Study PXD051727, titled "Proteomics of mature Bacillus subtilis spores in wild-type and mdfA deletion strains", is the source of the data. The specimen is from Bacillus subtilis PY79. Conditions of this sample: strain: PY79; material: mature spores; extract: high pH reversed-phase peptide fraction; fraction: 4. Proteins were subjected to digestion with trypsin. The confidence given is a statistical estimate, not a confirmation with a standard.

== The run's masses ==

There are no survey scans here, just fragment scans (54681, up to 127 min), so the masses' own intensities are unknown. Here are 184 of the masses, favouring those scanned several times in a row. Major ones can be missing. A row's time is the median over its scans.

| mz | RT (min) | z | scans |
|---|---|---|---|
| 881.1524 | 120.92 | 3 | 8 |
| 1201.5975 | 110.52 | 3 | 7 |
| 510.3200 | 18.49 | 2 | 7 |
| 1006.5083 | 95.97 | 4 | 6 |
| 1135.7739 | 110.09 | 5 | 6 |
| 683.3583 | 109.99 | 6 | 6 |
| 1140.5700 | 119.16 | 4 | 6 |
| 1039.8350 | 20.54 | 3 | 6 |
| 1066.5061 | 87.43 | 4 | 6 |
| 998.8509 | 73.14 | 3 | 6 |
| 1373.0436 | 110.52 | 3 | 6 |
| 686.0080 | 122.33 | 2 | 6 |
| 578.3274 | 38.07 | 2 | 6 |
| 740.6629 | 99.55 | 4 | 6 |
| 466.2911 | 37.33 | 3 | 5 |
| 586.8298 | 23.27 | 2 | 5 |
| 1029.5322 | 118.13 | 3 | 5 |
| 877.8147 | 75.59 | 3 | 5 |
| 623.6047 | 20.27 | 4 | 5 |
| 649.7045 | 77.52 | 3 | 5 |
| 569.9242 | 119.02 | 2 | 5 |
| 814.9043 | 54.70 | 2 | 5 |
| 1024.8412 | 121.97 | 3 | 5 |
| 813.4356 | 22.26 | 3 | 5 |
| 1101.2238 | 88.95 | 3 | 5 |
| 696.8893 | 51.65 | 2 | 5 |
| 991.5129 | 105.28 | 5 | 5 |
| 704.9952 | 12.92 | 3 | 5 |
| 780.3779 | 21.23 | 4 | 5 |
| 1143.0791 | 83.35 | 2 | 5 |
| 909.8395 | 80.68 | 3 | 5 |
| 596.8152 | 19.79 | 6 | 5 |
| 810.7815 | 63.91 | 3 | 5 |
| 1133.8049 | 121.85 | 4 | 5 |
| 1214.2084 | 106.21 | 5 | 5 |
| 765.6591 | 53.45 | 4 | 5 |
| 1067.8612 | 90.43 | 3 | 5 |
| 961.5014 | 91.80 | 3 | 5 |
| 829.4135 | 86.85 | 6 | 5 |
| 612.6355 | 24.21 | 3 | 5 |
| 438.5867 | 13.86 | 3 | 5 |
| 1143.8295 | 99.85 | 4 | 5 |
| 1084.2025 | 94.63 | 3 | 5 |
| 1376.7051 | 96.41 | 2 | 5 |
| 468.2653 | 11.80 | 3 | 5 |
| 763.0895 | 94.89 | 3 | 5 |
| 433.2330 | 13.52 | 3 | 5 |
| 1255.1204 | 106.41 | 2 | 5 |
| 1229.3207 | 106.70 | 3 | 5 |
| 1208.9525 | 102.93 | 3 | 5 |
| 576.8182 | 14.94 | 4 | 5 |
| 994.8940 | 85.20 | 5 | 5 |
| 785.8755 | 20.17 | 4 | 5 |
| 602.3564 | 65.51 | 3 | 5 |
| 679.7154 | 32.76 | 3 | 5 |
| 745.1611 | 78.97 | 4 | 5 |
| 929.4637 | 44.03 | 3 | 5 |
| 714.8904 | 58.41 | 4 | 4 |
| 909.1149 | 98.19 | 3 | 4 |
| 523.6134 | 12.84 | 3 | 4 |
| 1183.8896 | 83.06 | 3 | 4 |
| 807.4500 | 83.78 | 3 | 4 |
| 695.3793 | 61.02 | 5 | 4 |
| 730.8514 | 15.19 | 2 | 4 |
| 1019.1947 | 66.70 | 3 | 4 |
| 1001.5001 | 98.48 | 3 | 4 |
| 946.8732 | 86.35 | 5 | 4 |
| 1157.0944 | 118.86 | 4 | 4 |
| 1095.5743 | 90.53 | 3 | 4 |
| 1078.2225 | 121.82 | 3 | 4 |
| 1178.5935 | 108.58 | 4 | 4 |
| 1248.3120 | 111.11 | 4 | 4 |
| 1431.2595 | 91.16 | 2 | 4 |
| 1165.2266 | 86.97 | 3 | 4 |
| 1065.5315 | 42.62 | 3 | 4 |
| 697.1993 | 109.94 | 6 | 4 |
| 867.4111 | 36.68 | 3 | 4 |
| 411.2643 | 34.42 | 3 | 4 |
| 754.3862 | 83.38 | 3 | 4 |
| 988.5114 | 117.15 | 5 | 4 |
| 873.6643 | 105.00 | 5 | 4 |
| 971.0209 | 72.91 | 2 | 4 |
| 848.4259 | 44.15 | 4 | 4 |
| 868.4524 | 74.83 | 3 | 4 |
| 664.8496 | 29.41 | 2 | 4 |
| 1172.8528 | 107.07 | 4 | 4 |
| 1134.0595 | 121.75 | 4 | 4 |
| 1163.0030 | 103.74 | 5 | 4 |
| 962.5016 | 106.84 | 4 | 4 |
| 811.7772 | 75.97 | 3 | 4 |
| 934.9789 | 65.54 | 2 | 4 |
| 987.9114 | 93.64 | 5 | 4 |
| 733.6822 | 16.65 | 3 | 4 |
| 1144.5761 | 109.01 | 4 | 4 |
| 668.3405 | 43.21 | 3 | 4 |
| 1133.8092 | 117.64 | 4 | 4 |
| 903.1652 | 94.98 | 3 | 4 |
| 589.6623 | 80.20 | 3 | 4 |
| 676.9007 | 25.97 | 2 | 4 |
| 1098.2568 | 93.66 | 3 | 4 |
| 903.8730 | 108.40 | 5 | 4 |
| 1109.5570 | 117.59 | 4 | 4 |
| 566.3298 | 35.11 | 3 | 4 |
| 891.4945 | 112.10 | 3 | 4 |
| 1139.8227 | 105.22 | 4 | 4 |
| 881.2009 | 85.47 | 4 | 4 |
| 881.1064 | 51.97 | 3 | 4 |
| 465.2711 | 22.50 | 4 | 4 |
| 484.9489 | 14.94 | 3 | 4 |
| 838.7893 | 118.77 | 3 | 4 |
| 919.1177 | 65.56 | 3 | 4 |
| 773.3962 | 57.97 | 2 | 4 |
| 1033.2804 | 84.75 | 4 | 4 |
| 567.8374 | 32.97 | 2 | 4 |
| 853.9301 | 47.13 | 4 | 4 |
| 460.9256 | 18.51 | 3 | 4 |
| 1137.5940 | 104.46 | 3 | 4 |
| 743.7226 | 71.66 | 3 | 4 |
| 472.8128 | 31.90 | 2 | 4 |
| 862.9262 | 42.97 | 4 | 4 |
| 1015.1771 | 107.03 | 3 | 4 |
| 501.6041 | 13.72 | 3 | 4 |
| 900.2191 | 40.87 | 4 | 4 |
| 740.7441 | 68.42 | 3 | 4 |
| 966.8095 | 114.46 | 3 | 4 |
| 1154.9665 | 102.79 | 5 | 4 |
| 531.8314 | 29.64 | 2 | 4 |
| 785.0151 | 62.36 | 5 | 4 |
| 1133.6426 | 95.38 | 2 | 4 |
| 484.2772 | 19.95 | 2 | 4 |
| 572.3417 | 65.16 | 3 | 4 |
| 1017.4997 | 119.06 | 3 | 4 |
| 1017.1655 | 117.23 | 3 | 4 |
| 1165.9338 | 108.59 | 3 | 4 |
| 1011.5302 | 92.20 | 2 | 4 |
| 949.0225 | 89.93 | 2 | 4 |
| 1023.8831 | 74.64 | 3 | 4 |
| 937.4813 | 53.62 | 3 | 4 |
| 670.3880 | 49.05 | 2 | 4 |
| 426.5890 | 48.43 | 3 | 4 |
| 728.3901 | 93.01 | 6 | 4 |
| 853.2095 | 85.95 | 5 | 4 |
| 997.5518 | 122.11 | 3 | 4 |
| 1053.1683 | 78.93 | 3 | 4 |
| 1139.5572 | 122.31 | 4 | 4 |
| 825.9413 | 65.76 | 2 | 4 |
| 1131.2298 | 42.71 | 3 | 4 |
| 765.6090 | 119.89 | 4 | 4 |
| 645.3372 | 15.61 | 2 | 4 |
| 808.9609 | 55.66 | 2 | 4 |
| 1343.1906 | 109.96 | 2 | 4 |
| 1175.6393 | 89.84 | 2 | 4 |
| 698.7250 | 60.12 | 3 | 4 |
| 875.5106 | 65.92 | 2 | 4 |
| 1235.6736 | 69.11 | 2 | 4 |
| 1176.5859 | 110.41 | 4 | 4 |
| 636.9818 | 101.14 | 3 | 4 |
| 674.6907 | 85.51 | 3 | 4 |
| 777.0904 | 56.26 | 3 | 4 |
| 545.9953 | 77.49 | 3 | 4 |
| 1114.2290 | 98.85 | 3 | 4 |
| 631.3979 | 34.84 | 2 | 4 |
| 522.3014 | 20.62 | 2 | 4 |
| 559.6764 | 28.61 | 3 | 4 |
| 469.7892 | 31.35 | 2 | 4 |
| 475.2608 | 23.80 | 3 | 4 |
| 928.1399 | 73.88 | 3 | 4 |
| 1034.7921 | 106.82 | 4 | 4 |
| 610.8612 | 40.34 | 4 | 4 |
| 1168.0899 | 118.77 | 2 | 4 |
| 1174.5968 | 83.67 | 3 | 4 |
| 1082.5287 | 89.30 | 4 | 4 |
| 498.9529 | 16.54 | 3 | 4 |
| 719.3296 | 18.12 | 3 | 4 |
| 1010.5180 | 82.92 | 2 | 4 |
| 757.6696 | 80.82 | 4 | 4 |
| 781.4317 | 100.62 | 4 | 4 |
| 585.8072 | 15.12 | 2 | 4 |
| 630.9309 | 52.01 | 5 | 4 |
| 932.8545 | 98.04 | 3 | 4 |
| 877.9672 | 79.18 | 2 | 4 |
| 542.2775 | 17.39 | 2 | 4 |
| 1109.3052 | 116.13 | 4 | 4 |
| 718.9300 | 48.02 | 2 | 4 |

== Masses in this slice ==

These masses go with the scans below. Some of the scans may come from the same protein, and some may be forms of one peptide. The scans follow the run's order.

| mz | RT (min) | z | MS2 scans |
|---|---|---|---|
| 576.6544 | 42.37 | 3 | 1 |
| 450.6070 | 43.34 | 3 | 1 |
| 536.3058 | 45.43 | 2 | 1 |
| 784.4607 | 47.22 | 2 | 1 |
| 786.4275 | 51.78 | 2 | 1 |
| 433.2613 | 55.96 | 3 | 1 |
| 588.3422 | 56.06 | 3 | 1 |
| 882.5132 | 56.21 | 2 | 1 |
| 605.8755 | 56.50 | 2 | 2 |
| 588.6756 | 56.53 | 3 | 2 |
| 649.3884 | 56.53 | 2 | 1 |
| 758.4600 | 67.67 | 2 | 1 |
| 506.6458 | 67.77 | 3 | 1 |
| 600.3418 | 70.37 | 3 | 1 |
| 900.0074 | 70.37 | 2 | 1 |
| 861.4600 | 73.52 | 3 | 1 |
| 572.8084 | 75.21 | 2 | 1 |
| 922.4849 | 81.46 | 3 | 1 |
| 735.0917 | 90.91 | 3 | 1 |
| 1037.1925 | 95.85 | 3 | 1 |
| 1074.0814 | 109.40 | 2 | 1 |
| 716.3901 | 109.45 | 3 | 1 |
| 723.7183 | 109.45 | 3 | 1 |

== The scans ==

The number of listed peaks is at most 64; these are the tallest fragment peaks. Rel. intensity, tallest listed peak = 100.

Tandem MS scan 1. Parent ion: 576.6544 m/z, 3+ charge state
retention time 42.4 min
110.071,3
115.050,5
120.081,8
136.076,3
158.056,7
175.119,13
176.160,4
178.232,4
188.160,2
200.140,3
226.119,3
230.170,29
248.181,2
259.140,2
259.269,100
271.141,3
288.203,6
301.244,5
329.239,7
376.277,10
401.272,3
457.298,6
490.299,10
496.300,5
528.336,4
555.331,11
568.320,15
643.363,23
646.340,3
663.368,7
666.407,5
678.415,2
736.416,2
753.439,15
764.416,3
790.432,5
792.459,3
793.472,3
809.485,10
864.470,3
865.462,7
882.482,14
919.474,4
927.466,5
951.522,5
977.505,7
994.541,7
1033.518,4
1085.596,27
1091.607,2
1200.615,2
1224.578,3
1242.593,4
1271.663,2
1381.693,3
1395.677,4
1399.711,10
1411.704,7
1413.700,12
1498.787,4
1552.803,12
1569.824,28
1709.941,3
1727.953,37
Top candidate: (+229.16)-VQADFENYK(+229.16)R
Certainty: 0.99
Not ruled out: none
Protein: Protein GrpE (grpE, P15874)
Ion assignments:
120.081 → Imm-F
136.076 → Imm-Y
175.119 → y1
230.170 → whole tag
301.244 → a1
329.239 → b1
457.298 → b2
528.336 → b3
643.363 → b4
678.415 → y3-NH3
764.416 → ENYK(+229.16) internal
790.432 → b5
792.459 → y4-NH3
809.485 → y4
919.474 → b6
1033.518 → b7
1085.596 → y6
1200.615 → y7
1271.663 → y8
1399.711 → y9
1727.953 → precursor

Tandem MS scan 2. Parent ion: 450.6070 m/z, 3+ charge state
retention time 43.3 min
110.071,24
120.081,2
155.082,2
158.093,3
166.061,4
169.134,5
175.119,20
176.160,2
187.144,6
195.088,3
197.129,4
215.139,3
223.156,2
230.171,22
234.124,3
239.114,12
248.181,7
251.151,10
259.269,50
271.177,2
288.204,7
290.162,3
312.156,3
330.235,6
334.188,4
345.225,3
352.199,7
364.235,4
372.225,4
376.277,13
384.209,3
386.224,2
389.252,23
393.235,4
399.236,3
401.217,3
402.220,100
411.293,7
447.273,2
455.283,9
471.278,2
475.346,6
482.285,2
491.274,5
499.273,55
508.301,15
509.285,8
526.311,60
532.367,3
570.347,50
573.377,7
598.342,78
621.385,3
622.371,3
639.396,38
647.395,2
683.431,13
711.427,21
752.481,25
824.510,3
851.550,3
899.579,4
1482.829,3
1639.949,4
Top candidate: (+229.16)-GDPVIIHTLR
Certainty: 0.99
Not ruled out: none
Protein: 2-C-methyl-D-erythritol 4-phosphate cytidylyltransferase (ispD, Q06755)
Ion assignments:
110.071 → Imm-H
158.093 → y1-NH3
169.134 → PV-CO internal
175.119 → y1
187.144 → TL-CO internal
197.129 → PV internal
215.139 → TL internal
223.156 → IH-CO internal
230.171 → whole tag
239.114 → HT internal
251.151 → IH internal
271.177 → y2-NH3
288.204 → y2
312.156 → DPV internal
334.188 → IHT-H2O internal
352.199 → IHT internal
364.235 → IIH internal
372.225 → y3-NH3
384.209 → b2-H2O
389.252 → y3
402.220 → b2
471.278 → a3
499.273 → b3
508.301 → y4-H2O
509.285 → y4-NH3
526.311 → y4
570.347 → a4
598.342 → b4
621.385 → y5-H2O
622.371 → y5-NH3
639.396 → y5
683.431 → a5
711.427 → b5
752.481 → y6
824.510 → b6
851.550 → y7

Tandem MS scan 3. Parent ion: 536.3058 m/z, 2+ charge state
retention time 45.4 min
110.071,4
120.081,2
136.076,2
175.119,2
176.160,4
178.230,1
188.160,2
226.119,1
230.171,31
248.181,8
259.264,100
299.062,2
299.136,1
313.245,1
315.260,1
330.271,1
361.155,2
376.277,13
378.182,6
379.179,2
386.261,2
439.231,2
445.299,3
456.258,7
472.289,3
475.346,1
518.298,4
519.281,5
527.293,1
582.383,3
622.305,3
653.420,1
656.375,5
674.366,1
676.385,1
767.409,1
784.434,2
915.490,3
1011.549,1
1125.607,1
Top candidate: unassigned

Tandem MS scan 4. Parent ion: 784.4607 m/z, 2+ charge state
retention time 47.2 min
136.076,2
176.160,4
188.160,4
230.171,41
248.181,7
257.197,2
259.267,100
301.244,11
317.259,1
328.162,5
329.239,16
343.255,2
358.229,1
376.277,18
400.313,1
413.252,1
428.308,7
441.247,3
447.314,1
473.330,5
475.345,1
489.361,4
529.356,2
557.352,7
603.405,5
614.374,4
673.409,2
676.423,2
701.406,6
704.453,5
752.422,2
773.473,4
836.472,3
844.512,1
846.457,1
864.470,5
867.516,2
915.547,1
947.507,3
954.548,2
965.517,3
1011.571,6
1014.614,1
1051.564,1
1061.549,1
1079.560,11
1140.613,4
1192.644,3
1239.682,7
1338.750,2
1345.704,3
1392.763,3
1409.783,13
Top candidate: (+229.16)-VVEGSYTNIK(+229.16)
Certainty: 0.99
Not ruled out: none
Protein: 2-C-methyl-D-erythritol 4-phosphate cytidylyltransferase (ispD, Q06755)
Ion assignments:
136.076 → Imm-Y
230.171 → whole tag
301.244 → a1
329.239 → b1
376.277 → y1
400.313 → a2
428.308 → b2
489.361 → y2
529.356 → a3
557.352 → b3
603.405 → y3
614.374 → b4
673.409 → a5
701.406 → b5
704.453 → y4
836.472 → a6
846.457 → b6-H2O
864.470 → b6
867.516 → y5
947.507 → b7-H2O
954.548 → y6
965.517 → b7
1011.571 → y7
1051.564 → a8
1061.549 → b8-H2O
1079.560 → b8
1140.613 → y8
1192.644 → b9
1239.682 → y9

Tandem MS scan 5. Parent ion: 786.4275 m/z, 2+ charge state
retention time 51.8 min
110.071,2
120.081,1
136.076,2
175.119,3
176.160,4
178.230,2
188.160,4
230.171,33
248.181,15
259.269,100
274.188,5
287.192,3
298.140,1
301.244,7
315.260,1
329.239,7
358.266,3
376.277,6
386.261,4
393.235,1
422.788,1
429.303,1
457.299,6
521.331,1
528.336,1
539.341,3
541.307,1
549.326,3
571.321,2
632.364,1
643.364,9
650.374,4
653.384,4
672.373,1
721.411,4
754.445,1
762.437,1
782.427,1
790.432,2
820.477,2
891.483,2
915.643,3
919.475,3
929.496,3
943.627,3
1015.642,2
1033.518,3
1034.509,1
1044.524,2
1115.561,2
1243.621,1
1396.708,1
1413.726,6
Against scan 1, this peptide measures about 156.10 Da lighter. Recurring here: scan 1's b1, b2, b3, b4, b5, b6 and b7. Shifted by that mass: scan 1's y4 to 653.384 (y3 here), y6 to 929.496 (y5 here), y7 to 1044.524 (y6 here), y8 to 1115.561 (y7 here), y9 to 1243.621 (y8 here).
Top candidate: (+229.16)-VQADFENYK(+229.16)
Certainty: 0.99
Not ruled out: none
Protein: Protein GrpE (grpE, P15874)
Ion assignments:
120.081 → Imm-F
136.076 → Imm-Y
230.171 → whole tag
301.244 → a1
329.239 → b1
358.266 → y1-H2O
376.277 → y1
429.303 → a2
457.299 → b2
521.331 → y2-H2O
528.336 → b3
539.341 → y2
643.364 → b4
653.384 → y3
762.437 → a5
782.427 → y4
790.432 → b5
891.483 → a6
919.475 → b6
929.496 → y5
1033.518 → b7
1044.524 → y6
1115.561 → y7
1243.621 → y8

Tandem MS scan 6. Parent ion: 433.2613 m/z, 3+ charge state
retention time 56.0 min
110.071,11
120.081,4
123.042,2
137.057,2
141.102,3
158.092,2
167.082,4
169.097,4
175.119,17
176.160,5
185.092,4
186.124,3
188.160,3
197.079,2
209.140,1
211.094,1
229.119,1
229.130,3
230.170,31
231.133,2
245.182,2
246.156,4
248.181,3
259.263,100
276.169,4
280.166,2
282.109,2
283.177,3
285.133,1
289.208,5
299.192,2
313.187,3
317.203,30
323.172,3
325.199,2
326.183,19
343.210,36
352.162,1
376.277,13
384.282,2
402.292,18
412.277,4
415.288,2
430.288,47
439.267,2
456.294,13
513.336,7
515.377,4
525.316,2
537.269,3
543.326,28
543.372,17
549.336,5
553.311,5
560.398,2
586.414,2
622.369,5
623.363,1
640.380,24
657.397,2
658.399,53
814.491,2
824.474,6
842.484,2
Top candidate: (+229.16)-SILDPSLPAR
Certainty: 0.65
Not ruled out: (+229.16)-SLLDPSLPAR (0.30)
Protein: Spore crust protein CgeA (cgeA, P42089)
Ion assignments (top candidate):
141.102 → PA-CO internal
158.092 → y1-NH3
167.082 → PS-H2O internal
169.097 → PA internal
175.119 → y1
185.092 → PS internal
229.119 → LD internal
229.130 → y2-NH3
230.170 → whole tag
246.156 → y2
289.208 → a1
317.203 → b1
325.199 → y3-H2O
326.183 → y3-NH3
343.210 → y3
402.292 → a2
412.277 → b2-H2O
430.288 → b2
439.267 → y4-NH3
456.294 → y4
515.377 → a3
525.316 → y5-H2O
543.326 → y5
543.372 → b3
622.369 → y6-H2O
640.380 → y6
658.399 → b4
814.491 → a6
824.474 → b6-H2O
842.484 → b6

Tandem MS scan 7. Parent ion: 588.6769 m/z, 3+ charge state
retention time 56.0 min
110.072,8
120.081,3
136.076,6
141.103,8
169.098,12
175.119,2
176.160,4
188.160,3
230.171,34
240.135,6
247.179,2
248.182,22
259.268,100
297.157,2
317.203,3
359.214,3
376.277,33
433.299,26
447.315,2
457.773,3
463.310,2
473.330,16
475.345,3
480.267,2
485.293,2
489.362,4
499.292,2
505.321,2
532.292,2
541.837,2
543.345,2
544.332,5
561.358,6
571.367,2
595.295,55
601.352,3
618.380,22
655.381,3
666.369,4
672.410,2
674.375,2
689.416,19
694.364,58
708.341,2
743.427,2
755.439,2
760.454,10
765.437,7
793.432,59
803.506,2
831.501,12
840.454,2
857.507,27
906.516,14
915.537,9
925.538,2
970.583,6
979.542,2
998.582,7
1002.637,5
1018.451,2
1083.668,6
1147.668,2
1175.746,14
Top candidate: (+229.16)-SYDVVIPAAGQGK(+229.16) with an M+1 precursor
Certainty: 0.99
Not ruled out: none
Protein: 2-C-methyl-D-erythritol 4-phosphate cytidylyltransferase (ispD, Q06755)
Ion assignments:
136.076 → Imm-Y
141.103 → PA-CO internal
169.098 → PA internal
230.171 → whole tag
240.135 → PAA internal
297.157 → PAAG internal
317.203 → b1
376.277 → y1
433.299 → y2
480.267 → b2
543.345 → y3-H2O
544.332 → y3-NH3
561.358 → y3
595.295 → b3
601.352 → y4-NH3
618.380 → y4
666.369 → a4
689.416 → y5
694.364 → b4
743.427 → y6-NH3
760.454 → y6
765.437 → a5
793.432 → b5
857.507 → y7
906.516 → b6
970.583 → y8

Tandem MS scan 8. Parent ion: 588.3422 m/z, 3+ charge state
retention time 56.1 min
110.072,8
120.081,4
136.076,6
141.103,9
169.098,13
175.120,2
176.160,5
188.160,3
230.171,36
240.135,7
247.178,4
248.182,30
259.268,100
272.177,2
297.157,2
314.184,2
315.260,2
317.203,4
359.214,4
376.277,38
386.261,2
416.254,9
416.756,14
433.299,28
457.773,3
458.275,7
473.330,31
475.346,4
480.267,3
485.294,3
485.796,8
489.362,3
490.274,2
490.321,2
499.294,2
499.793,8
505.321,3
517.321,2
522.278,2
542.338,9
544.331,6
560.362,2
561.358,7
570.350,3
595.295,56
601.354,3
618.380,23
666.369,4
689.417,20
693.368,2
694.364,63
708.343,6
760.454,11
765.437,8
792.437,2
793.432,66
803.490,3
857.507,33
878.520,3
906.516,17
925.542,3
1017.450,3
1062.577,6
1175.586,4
Top candidate: (+229.16)-SYDVVIPAAGQGK(+229.16)
Certainty: 0.99
Not ruled out: none
Protein: 2-C-methyl-D-erythritol 4-phosphate cytidylyltransferase (ispD, Q06755)
Ion assignments:
136.076 → Imm-Y
141.103 → PA-CO internal
169.098 → PA internal
230.171 → whole tag
240.135 → PAA internal
297.157 → PAAG internal
317.203 → b1
376.277 → y1
433.299 → y2
480.267 → b2
485.796 → y8(2+)
544.331 → y3-NH3
561.358 → y3
595.295 → b3
601.354 → y4-NH3
618.380 → y4
666.369 → a4
689.417 → y5
694.364 → b4
760.454 → y6
765.437 → a5
793.432 → b5
857.507 → y7
878.520 → a6
906.516 → b6

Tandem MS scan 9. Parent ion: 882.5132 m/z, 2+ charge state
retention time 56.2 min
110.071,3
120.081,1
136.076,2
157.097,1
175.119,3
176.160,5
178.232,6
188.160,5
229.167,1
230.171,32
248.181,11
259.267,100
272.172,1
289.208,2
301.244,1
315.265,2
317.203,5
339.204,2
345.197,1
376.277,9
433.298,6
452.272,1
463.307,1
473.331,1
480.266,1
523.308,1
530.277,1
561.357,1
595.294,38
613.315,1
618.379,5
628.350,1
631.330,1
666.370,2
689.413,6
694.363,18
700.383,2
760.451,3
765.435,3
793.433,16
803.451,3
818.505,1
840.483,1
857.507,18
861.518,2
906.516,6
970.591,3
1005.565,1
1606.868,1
Top candidate: (+229.16)-SYDVVIPAAGQGK(+229.16) with an M+1 precursor
Certainty: 0.99
Not ruled out: none
Protein: 2-C-methyl-D-erythritol 4-phosphate cytidylyltransferase (ispD, Q06755)
Ion assignments:
136.076 → Imm-Y
230.171 → whole tag
289.208 → a1
317.203 → b1
376.277 → y1
433.298 → y2
452.272 → a2
480.266 → b2
561.357 → y3
595.294 → b3
618.379 → y4
666.370 → a4
689.413 → y5
694.363 → b4
760.451 → y6
765.435 → a5
793.433 → b5
840.483 → y7-NH3
857.507 → y7
906.516 → b6
970.591 → y8

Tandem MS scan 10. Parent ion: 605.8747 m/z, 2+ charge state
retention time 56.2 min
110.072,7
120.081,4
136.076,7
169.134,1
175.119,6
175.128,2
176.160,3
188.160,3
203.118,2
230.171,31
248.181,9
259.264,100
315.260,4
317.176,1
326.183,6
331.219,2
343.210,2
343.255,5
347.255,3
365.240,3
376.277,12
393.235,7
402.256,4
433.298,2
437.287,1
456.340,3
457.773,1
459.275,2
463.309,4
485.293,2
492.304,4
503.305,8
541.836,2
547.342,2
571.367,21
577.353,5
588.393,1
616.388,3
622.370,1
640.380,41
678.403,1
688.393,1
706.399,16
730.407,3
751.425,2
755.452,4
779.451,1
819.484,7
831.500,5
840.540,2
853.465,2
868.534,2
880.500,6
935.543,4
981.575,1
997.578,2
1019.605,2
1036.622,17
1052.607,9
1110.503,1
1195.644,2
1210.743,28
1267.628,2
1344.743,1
Top candidate: (+229.16)-ILDPSLPAR
Certainty: 0.65
Not ruled out: (+229.16)-LLDPSLPAR (0.30)
Protein: Spore crust protein CgeA (cgeA, P42089)
Ion assignments (top candidate):
175.119 → y1
230.171 → whole tag
315.260 → a1
326.183 → y3-NH3
343.210 → y3
343.255 → b1
456.340 → b2
571.367 → b3
622.370 → y6-H2O
640.380 → y6
755.452 → b5
840.540 → a6
868.534 → b6
1036.622 → b8
1210.743 → precursor

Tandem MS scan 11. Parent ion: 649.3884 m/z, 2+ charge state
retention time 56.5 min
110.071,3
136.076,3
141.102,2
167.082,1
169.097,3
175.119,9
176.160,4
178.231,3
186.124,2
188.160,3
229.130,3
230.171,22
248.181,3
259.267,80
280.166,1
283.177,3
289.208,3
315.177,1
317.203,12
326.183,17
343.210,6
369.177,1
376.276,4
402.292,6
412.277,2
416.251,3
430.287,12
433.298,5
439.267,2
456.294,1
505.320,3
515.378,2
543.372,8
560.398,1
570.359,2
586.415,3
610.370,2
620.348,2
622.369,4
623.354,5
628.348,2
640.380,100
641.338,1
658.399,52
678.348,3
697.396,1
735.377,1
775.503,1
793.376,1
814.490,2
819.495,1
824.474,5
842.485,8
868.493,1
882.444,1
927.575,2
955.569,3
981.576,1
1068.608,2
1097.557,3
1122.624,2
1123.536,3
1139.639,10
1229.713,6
Top candidate: (+229.16)-SILDPSLPAR
Certainty: 0.65
Not ruled out: (+229.16)-SLLDPSLPAR (0.30)
Protein: Spore crust protein CgeA (cgeA, P42089)
Ion assignments (top candidate):
141.102 → PA-CO internal
169.097 → PA internal
175.119 → y1
229.130 → y2-NH3
230.171 → whole tag
289.208 → a1
317.203 → b1
326.183 → y3-NH3
343.210 → y3
402.292 → a2
412.277 → b2-H2O
430.287 → b2
439.267 → y4-NH3
456.294 → y4
515.378 → a3
543.372 → b3
622.369 → y6-H2O
623.354 → y6-NH3
640.380 → y6
658.399 → b4
814.490 → a6
824.474 → b6-H2O
842.485 → b6
868.493 → y8
927.575 → a7
955.569 → b7
981.576 → y9

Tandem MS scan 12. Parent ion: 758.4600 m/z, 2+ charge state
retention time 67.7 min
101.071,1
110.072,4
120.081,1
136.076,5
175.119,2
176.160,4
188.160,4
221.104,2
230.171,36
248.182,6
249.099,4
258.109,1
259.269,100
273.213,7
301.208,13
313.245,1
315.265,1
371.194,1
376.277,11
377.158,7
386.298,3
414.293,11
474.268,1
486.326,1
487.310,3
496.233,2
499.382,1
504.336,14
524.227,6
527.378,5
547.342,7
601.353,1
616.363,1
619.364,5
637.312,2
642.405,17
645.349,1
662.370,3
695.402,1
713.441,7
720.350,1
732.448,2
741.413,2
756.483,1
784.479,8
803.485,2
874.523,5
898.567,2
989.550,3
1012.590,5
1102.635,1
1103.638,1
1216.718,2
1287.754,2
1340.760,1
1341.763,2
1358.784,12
Top candidate: (+229.16)-ALLDAAIDQK(+229.16)
Certainty: 0.99
Not ruled out: none
Protein: Spore crust protein CgeA (cgeA, P42089)
Ion assignments:
101.071 → Imm-Q
230.171 → whole tag
258.109 → DAA internal
273.213 → a1
301.208 → b1
371.194 → LDAA internal
376.277 → y1
386.298 → a2
414.293 → b2
486.326 → y2-H2O
487.310 → y2-NH3
499.382 → a3
504.336 → y2
527.378 → b3
601.353 → y3-H2O
619.364 → y3
642.405 → b4
713.441 → b5
732.448 → y4
756.483 → a6
784.479 → b6
803.485 → y5
874.523 → y6
989.550 → y7
1012.590 → b8
1102.635 → y8
1103.638 → y8 iso1

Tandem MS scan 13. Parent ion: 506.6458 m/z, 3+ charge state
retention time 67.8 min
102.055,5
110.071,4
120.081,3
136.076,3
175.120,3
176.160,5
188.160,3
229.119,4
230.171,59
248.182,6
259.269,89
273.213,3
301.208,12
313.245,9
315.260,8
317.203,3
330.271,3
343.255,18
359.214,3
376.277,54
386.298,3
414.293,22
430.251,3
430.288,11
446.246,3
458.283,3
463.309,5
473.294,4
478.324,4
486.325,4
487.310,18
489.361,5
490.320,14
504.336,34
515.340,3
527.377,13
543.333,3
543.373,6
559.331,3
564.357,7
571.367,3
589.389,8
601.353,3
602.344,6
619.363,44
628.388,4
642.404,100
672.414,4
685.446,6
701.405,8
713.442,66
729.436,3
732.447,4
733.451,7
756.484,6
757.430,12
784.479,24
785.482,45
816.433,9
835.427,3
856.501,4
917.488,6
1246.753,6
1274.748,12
Top candidate: (+229.16)-ALLDAAIDQK(+229.16) with an M+2 precursor
Certainty: 0.99
Not ruled out: none
Protein: Spore crust protein CgeA (cgeA, P42089)
Ion assignments:
229.119 → LD internal
230.171 → whole tag
273.213 → a1
301.208 → b1
376.277 → y1
386.298 → a2
414.293 → b2
486.325 → y2-H2O
487.310 → y2-NH3
504.336 → y2
527.377 → b3
601.353 → y3-H2O
619.363 → y3
642.404 → b4
685.446 → a5
713.442 → b5
732.447 → y4
733.451 → y4 iso1
756.484 → a6
784.479 → b6
785.482 → y5-H2O

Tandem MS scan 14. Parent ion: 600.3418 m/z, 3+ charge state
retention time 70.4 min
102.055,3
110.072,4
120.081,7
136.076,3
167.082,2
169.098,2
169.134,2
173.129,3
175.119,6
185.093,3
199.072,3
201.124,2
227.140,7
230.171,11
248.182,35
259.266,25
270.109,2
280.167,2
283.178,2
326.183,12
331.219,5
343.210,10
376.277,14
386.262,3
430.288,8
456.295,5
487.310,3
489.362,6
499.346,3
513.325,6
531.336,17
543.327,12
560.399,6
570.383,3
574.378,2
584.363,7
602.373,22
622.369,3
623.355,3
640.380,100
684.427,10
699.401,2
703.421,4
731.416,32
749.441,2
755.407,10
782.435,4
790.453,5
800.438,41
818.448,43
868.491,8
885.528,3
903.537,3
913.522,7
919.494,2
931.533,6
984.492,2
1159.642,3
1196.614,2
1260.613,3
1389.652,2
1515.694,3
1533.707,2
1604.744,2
Top candidate: (+229.16)-TVTAESILDPSLPAR
Certainty: 0.65
Not ruled out: (+229.16)-TVTAESLLDPSLPAR (0.30)
Protein: Spore crust protein CgeA (cgeA, P42089)
Ion assignments (top candidate):
102.055 → Imm-E
167.082 → PS-H2O internal
169.098 → PA internal
173.129 → VT-CO internal
175.119 → y1
185.093 → PS internal
201.124 → VT internal
230.171 → whole tag
326.183 → y3-NH3
331.219 → b1
343.210 → y3
430.288 → b2
456.295 → y4
513.325 → b3-H2O
531.336 → b3
543.327 → y5
574.378 → a4
584.363 → b4-H2O
602.373 → b4
622.369 → y6-H2O
623.355 → y6-NH3
640.380 → y6
703.421 → a5
731.416 → b5
755.407 → y7
790.453 → a6
800.438 → b6-H2O
818.448 → b6
868.491 → y8
903.537 → a7
913.522 → b7-H2O
931.533 → b7
1159.642 → b9

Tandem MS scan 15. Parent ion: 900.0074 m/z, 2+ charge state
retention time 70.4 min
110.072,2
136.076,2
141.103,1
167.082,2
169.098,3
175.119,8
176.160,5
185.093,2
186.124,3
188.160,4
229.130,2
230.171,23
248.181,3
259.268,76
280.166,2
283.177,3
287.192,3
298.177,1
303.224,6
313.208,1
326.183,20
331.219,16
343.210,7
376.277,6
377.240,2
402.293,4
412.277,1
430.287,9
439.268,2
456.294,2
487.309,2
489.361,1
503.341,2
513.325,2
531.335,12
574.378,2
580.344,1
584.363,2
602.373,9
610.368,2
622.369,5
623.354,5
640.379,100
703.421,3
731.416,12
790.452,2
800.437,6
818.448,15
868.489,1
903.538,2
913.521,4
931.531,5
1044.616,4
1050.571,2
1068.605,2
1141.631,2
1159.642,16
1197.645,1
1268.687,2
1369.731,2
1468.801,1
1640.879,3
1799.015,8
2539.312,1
Top candidate: (+229.16)-TVTAESILDPSLPAR
Certainty: 0.65
Not ruled out: (+229.16)-TVTAESLLDPSLPAR (0.30)
Protein: Spore crust protein CgeA (cgeA, P42089)
Ion assignments (top candidate):
141.103 → PA-CO internal
167.082 → PS-H2O internal
169.098 → PA internal
175.119 → y1
185.093 → PS internal
229.130 → y2-NH3
230.171 → whole tag
280.166 → PSL-H2O internal
298.177 → PSL internal
303.224 → a1
326.183 → y3-NH3
331.219 → b1
343.210 → y3
402.293 → a2
412.277 → b2-H2O
430.287 → b2
439.268 → y4-NH3
456.294 → y4
503.341 → a3
513.325 → b3-H2O
531.335 → b3
574.378 → a4
584.363 → b4-H2O
602.373 → b4
622.369 → y6-H2O
623.354 → y6-NH3
640.379 → y6
703.421 → a5
731.416 → b5
790.452 → a6
800.437 → b6-H2O
818.448 → b6
868.489 → y8
903.538 → a7
913.521 → b7-H2O
931.531 → b7
1044.616 → b8
1068.605 → y10
1141.631 → b9-H2O
1159.642 → b9
1197.645 → y11
1268.687 → y12
1369.731 → y13
1468.801 → y14
1799.015 → precursor

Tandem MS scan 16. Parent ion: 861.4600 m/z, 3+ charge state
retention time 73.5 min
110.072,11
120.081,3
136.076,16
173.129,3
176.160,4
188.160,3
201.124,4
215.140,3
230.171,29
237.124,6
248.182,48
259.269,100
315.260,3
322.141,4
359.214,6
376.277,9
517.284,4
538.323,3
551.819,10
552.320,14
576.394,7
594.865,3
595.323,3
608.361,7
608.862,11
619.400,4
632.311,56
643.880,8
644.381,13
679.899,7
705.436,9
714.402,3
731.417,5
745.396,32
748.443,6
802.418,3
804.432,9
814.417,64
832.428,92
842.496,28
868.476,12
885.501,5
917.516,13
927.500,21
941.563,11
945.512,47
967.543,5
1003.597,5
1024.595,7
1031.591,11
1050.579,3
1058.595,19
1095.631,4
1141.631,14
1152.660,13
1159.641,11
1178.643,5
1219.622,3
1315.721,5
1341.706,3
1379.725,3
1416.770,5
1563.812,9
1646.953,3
Top candidate: unassigned

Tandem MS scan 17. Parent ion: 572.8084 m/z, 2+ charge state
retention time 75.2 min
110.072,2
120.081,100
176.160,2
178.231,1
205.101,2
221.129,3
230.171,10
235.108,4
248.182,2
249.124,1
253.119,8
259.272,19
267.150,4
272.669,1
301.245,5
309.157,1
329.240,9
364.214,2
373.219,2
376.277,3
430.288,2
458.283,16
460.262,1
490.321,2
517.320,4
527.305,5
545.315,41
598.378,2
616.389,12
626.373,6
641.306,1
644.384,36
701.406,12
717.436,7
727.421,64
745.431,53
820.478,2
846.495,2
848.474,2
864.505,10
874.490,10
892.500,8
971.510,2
Top candidate: (+229.16)-VESVTFFS
Certainty: 0.99
Not ruled out: none
Protein: Spore crust protein CgeA (cgeA, P42089)
Ion assignments:
120.081 → Imm-F
221.129 → TF-CO internal
230.171 → whole tag
235.108 → y2-H2O
249.124 → TF internal
253.119 → y2
301.245 → a1
329.240 → b1
430.288 → a2
458.283 → b2
517.320 → a3
527.305 → b3-H2O
545.315 → b3
616.389 → a4
626.373 → b4-H2O
644.384 → b4
717.436 → a5
727.421 → b5-H2O
745.431 → b5
864.505 → a6
874.490 → b6-H2O
892.500 → b6

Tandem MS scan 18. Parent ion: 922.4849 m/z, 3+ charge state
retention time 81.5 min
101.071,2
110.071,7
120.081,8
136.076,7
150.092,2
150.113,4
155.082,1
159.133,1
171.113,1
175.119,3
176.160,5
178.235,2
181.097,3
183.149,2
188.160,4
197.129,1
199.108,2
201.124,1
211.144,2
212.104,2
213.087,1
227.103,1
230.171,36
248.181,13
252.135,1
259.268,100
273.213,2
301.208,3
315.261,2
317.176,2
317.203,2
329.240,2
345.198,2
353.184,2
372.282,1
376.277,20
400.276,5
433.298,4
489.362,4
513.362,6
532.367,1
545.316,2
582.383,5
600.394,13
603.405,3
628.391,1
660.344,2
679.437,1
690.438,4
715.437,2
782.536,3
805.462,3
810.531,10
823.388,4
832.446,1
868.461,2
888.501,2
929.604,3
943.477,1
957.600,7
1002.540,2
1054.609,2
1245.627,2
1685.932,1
Top candidate: (+229.16)-AVLSPLFPTATEGGENM(+15.99)DSNLK(+229.16)
Certainty: 0.99
Not ruled out: none
Protein: Spore crust protein CgeA (cgeA, P42089)
Ion assignments:
120.081 → Imm-F
230.171 → whole tag
273.213 → a1
301.208 → b1
372.282 → a2
376.277 → y1
400.276 → b2
489.362 → y2
513.362 → b3
582.383 → b4-H2O
600.394 → b4
603.405 → y3
679.437 → b5-H2O
690.438 → y4
782.536 → a6
805.462 → y5
810.531 → b6
888.501 → y6-CH4SO
929.604 → a7
957.600 → b7
1002.540 → y7-CH4SO
1245.627 → y10-CH4SO

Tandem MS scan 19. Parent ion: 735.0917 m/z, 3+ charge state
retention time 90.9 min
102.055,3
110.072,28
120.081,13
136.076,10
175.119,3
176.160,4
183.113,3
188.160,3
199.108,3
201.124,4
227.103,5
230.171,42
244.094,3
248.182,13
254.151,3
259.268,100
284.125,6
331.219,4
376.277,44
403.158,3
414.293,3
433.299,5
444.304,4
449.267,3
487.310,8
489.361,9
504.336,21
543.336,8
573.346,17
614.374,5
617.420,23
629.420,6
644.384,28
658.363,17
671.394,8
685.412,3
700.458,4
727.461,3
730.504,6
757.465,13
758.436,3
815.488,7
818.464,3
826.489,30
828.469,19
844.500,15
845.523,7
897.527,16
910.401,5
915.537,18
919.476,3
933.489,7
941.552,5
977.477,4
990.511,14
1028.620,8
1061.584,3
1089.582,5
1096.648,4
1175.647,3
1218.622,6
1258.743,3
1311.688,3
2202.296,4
Top candidate: (+229.16)-TLEALSALSNEDILQK(+229.16)
Certainty: 0.99
Not ruled out: none
Protein: Uncharacterized protein YqgN (yqgN, P54491)
Ion assignments:
102.055 → Imm-E
230.171 → whole tag
331.219 → b1
376.277 → y1
444.304 → b2
487.310 → y2-NH3
504.336 → y2
573.346 → b3
617.420 → y3
644.384 → b4
730.504 → y4
757.465 → b5
826.489 → b6-H2O
844.500 → b6
897.527 → b7-H2O
915.537 → b7
1028.620 → b8
1175.647 → y8

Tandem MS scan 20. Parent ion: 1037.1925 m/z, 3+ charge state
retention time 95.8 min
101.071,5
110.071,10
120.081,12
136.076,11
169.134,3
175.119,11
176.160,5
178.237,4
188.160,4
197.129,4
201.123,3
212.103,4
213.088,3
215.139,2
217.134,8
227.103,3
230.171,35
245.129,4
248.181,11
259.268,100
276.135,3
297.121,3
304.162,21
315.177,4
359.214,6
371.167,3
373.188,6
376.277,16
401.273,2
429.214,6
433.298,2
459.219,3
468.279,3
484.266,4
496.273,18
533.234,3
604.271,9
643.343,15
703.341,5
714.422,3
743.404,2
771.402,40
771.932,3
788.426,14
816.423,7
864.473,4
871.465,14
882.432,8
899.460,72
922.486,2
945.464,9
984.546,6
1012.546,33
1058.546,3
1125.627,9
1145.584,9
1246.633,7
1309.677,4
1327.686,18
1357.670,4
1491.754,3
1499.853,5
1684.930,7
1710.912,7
Top candidate: (+229.16)-EHFQQLLSDYPFQTSIELVAGGDER with an M+1 precursor
Certainty: 0.98
Not ruled out: none
Protein: 2-C-methyl-D-erythritol 4-phosphate cytidylyltransferase (ispD, Q06755)
Ion assignments:
101.071 → Imm-Q
110.071 → Imm-H
120.081 → Imm-F
136.076 → Imm-Y
175.119 → y1
201.123 → LS internal
217.134 → PF-CO internal
230.171 → whole tag
245.129 → PF internal
276.135 → FQ internal
304.162 → y2
359.214 → b1
373.188 → PFQ internal
468.279 → a2
496.273 → b2
533.234 → y5
604.271 → y6
643.343 → b3
703.341 → y7
743.404 → a4
771.402 → b4
816.423 → y8
871.465 → a5
882.432 → b5-NH3
899.460 → b5
945.464 → y9
984.546 → a6
1012.546 → b6
1058.546 → y10
1125.627 → b7
1145.584 → y11
1246.633 → y12
1309.677 → b9-H2O
1327.686 → b9
1357.670 → y13-NH3

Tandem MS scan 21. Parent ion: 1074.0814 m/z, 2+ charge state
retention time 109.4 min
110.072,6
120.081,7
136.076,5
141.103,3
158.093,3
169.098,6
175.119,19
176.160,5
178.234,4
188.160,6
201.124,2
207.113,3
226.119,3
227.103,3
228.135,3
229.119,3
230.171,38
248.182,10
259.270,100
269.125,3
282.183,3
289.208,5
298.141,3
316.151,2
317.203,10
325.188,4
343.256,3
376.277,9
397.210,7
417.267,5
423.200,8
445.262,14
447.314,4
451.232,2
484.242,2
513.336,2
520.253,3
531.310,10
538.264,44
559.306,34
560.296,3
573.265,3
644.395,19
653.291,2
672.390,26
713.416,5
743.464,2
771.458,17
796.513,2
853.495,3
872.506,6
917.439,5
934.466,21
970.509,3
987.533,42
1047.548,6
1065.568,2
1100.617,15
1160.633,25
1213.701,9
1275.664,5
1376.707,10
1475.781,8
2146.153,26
Top candidate: (+229.16)-SQNIVTDLLPALDSFER
Certainty: 0.99
Not ruled out: none
Protein: Protein GrpE (grpE, P15874)
Ion assignments:
120.081 → Imm-F
141.103 → PA-CO internal
158.093 → y1-NH3
169.098 → PA internal
175.119 → y1
201.124 → VT internal
228.135 → NI internal
229.119 → DL internal
230.171 → whole tag
282.183 → LPA internal
289.208 → a1
298.141 → VTD-H2O internal
316.151 → VTD internal
317.203 → b1
397.210 → PALD internal
417.267 → a2
445.262 → b2
451.232 → y3
484.242 → PALDS internal
520.253 → y4-H2O
531.310 → a3
538.264 → y4
559.306 → b3
644.395 → a4
653.291 → y5
672.390 → b4
743.464 → a5
771.458 → b5
872.506 → b6
917.439 → y8-NH3
934.466 → y8
970.509 → b7-NH3
987.533 → b7
1047.548 → y9
1065.568 → precursor-NH3(2+)
1100.617 → b8
1160.633 → y10
1213.701 → b9
1275.664 → y11
1376.707 → y12
1475.781 → y13

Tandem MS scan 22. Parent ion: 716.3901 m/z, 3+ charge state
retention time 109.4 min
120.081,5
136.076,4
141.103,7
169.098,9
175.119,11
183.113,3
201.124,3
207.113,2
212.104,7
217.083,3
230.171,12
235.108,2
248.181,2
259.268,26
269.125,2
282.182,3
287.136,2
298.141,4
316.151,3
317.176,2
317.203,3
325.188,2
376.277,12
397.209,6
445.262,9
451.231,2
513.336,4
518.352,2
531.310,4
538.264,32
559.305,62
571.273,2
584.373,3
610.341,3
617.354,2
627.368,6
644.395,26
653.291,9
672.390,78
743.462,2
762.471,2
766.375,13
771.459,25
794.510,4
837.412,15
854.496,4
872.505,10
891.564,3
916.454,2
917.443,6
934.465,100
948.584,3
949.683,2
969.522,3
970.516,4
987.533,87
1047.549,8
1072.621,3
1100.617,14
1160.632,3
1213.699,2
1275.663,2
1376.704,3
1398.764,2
Same neutral mass as scan 21, at another charge and at about the same time. The peaks in common include that scan's y3, y4, y5, y8, y9, y10, y11 and y12.
Top candidate: (+229.16)-SQNIVTDLLPALDSFER
Certainty: 0.99
Not ruled out: none
Protein: Protein GrpE (grpE, P15874)
Ion assignments:
120.081 → Imm-F
141.103 → PA-CO internal
169.098 → PA internal
175.119 → y1
183.113 → VT-H2O internal
201.124 → VT internal
207.113 → SF-CO internal
217.083 → TD internal
230.171 → whole tag
235.108 → SF internal
282.182 → LPA internal
287.136 → y2-NH3
298.141 → VTD-H2O internal
316.151 → VTD internal
317.203 → b1
397.209 → PALD internal
445.262 → b2
451.231 → y3
531.310 → a3
538.264 → y4
559.305 → b3
644.395 → a4
653.291 → y5
672.390 → b4
743.462 → a5
766.375 → y6
771.459 → b5
837.412 → y7
854.496 → b6-H2O
872.505 → b6
916.454 → y8-H2O
917.443 → y8-NH3
934.465 → y8
969.522 → b7-H2O
970.516 → b7-NH3
987.533 → b7
1047.549 → y9
1072.621 → a8
1100.617 → b8
1160.632 → y10
1213.699 → b9
1275.663 → y11
1376.704 → y12

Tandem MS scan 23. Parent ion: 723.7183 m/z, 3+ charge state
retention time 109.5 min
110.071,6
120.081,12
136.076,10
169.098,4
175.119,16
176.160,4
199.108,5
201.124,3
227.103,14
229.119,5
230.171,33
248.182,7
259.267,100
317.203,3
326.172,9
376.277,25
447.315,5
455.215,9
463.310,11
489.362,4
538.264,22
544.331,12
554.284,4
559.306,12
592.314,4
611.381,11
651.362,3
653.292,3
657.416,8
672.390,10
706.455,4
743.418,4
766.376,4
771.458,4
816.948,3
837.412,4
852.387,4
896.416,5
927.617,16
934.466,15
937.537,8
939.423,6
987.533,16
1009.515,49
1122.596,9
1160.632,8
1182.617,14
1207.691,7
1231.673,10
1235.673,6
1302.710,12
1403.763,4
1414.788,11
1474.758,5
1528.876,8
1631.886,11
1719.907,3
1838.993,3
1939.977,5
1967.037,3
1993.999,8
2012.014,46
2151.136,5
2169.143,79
Against scan 22, the neutral mass is about 21.98 Da heavier. Recurring here: that scan's b5, y1, y4, y5, y6, y7, y8 and y10. Shifted by that mass: scan 22's b7 to 1009.515, b8 to 1122.596, b9 to 1235.673.
Top candidate: (+229.16)-SQNIVTDLLPALDSFER with a sodium ion in place of a proton (+21.982 Da) (unlocalised)
Certainty: 0.90
Not ruled out: none
Protein: Protein GrpE (grpE, P15874)
Ion assignments:
120.081 → Imm-F
175.119 → y1
230.171 → whole tag
317.203 → b1
538.264 → y4
559.306 → b3
653.292 → y5
672.390 → b4
766.376 → y6
771.458 → b5
837.412 → y7
934.466 → y8
1009.515 → b7
1122.596 → b8
1160.632 → y10
1207.691 → a9
1235.673 → b9
1403.763 → b11
1631.886 → b13
2169.143 → precursor

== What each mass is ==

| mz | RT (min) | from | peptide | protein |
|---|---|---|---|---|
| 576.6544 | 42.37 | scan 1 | (+229.16)-VQADFENYK(+229.16)R | grpE |
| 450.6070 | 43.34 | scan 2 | (+229.16)-GDPVIIHTLR | ispD |
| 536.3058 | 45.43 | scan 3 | unlabelled | - |
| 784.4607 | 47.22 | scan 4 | (+229.16)-VVEGSYTNIK(+229.16) | ispD |
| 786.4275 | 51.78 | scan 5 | (+229.16)-VQADFENYK(+229.16) | grpE |
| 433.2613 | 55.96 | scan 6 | (+229.16)-SILDPSLPAR (I or L uncertain) | cgeA |
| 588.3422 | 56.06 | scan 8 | (+229.16)-SYDVVIPAAGQGK(+229.16) | ispD |
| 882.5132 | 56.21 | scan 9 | (+229.16)-SYDVVIPAAGQGK(+229.16) with an M+1 precursor | ispD |
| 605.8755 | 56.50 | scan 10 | (+229.16)-ILDPSLPAR (I or L uncertain) | cgeA |
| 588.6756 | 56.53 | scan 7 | (+229.16)-SYDVVIPAAGQGK(+229.16) with an M+1 precursor | ispD |
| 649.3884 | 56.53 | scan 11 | (+229.16)-SILDPSLPAR (I or L uncertain) | cgeA |
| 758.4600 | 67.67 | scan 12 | (+229.16)-ALLDAAIDQK(+229.16) | cgeA |
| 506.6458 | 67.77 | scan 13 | (+229.16)-ALLDAAIDQK(+229.16) with an M+2 precursor | cgeA |
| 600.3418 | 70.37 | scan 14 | (+229.16)-TVTAESILDPSLPAR (I or L uncertain) | cgeA |
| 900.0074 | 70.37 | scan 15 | (+229.16)-TVTAESILDPSLPAR (I or L uncertain) | cgeA |
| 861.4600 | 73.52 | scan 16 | unlabelled | - |
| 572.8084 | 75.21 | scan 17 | (+229.16)-VESVTFFS | cgeA |
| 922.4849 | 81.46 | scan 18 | (+229.16)-AVLSPLFPTATEGGENM(+15.99)DSNLK(+229.16) | cgeA |
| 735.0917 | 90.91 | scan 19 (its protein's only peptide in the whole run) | (+229.16)-TLEALSALSNEDILQK(+229.16) | yqgN (rests on one peptide) |
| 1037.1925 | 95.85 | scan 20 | (+229.16)-EHFQQLLSDYPFQTSIELVAGGDER with an M+1 precursor | ispD |
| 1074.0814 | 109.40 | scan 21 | (+229.16)-SQNIVTDLLPALDSFER | grpE |
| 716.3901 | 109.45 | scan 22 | (+229.16)-SQNIVTDLLPALDSFER | grpE |
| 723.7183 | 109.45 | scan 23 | (+229.16)-SQNIVTDLLPALDSFER, carrying a sodium ion in place of a proton (+21.982 Da) at an undetermined site | grpE |

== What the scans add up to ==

- Scans 1, 5, 21, 22 and 23: 3 peptides of Protein GrpE (grpE, P15874). These scans cover residues 59-68 and 82-98 of its 187 residues.
- Scans 2, 4, 7, 8, 9 and 20: 4 peptides of 2-C-methyl-D-erythritol 4-phosphate cytidylyltransferase (ispD, Q06755). These scans cover residues 2-14, 29-38, 59-83 and 200-209 of its 232 residues.
- Scans 6, 10, 11, 12, 13, 14, 15, 17 and 18: 6 peptides of Spore crust protein CgeA (cgeA, P42089). These scans cover residues 15-46, 52-66 and 126-133 of its 133 residues.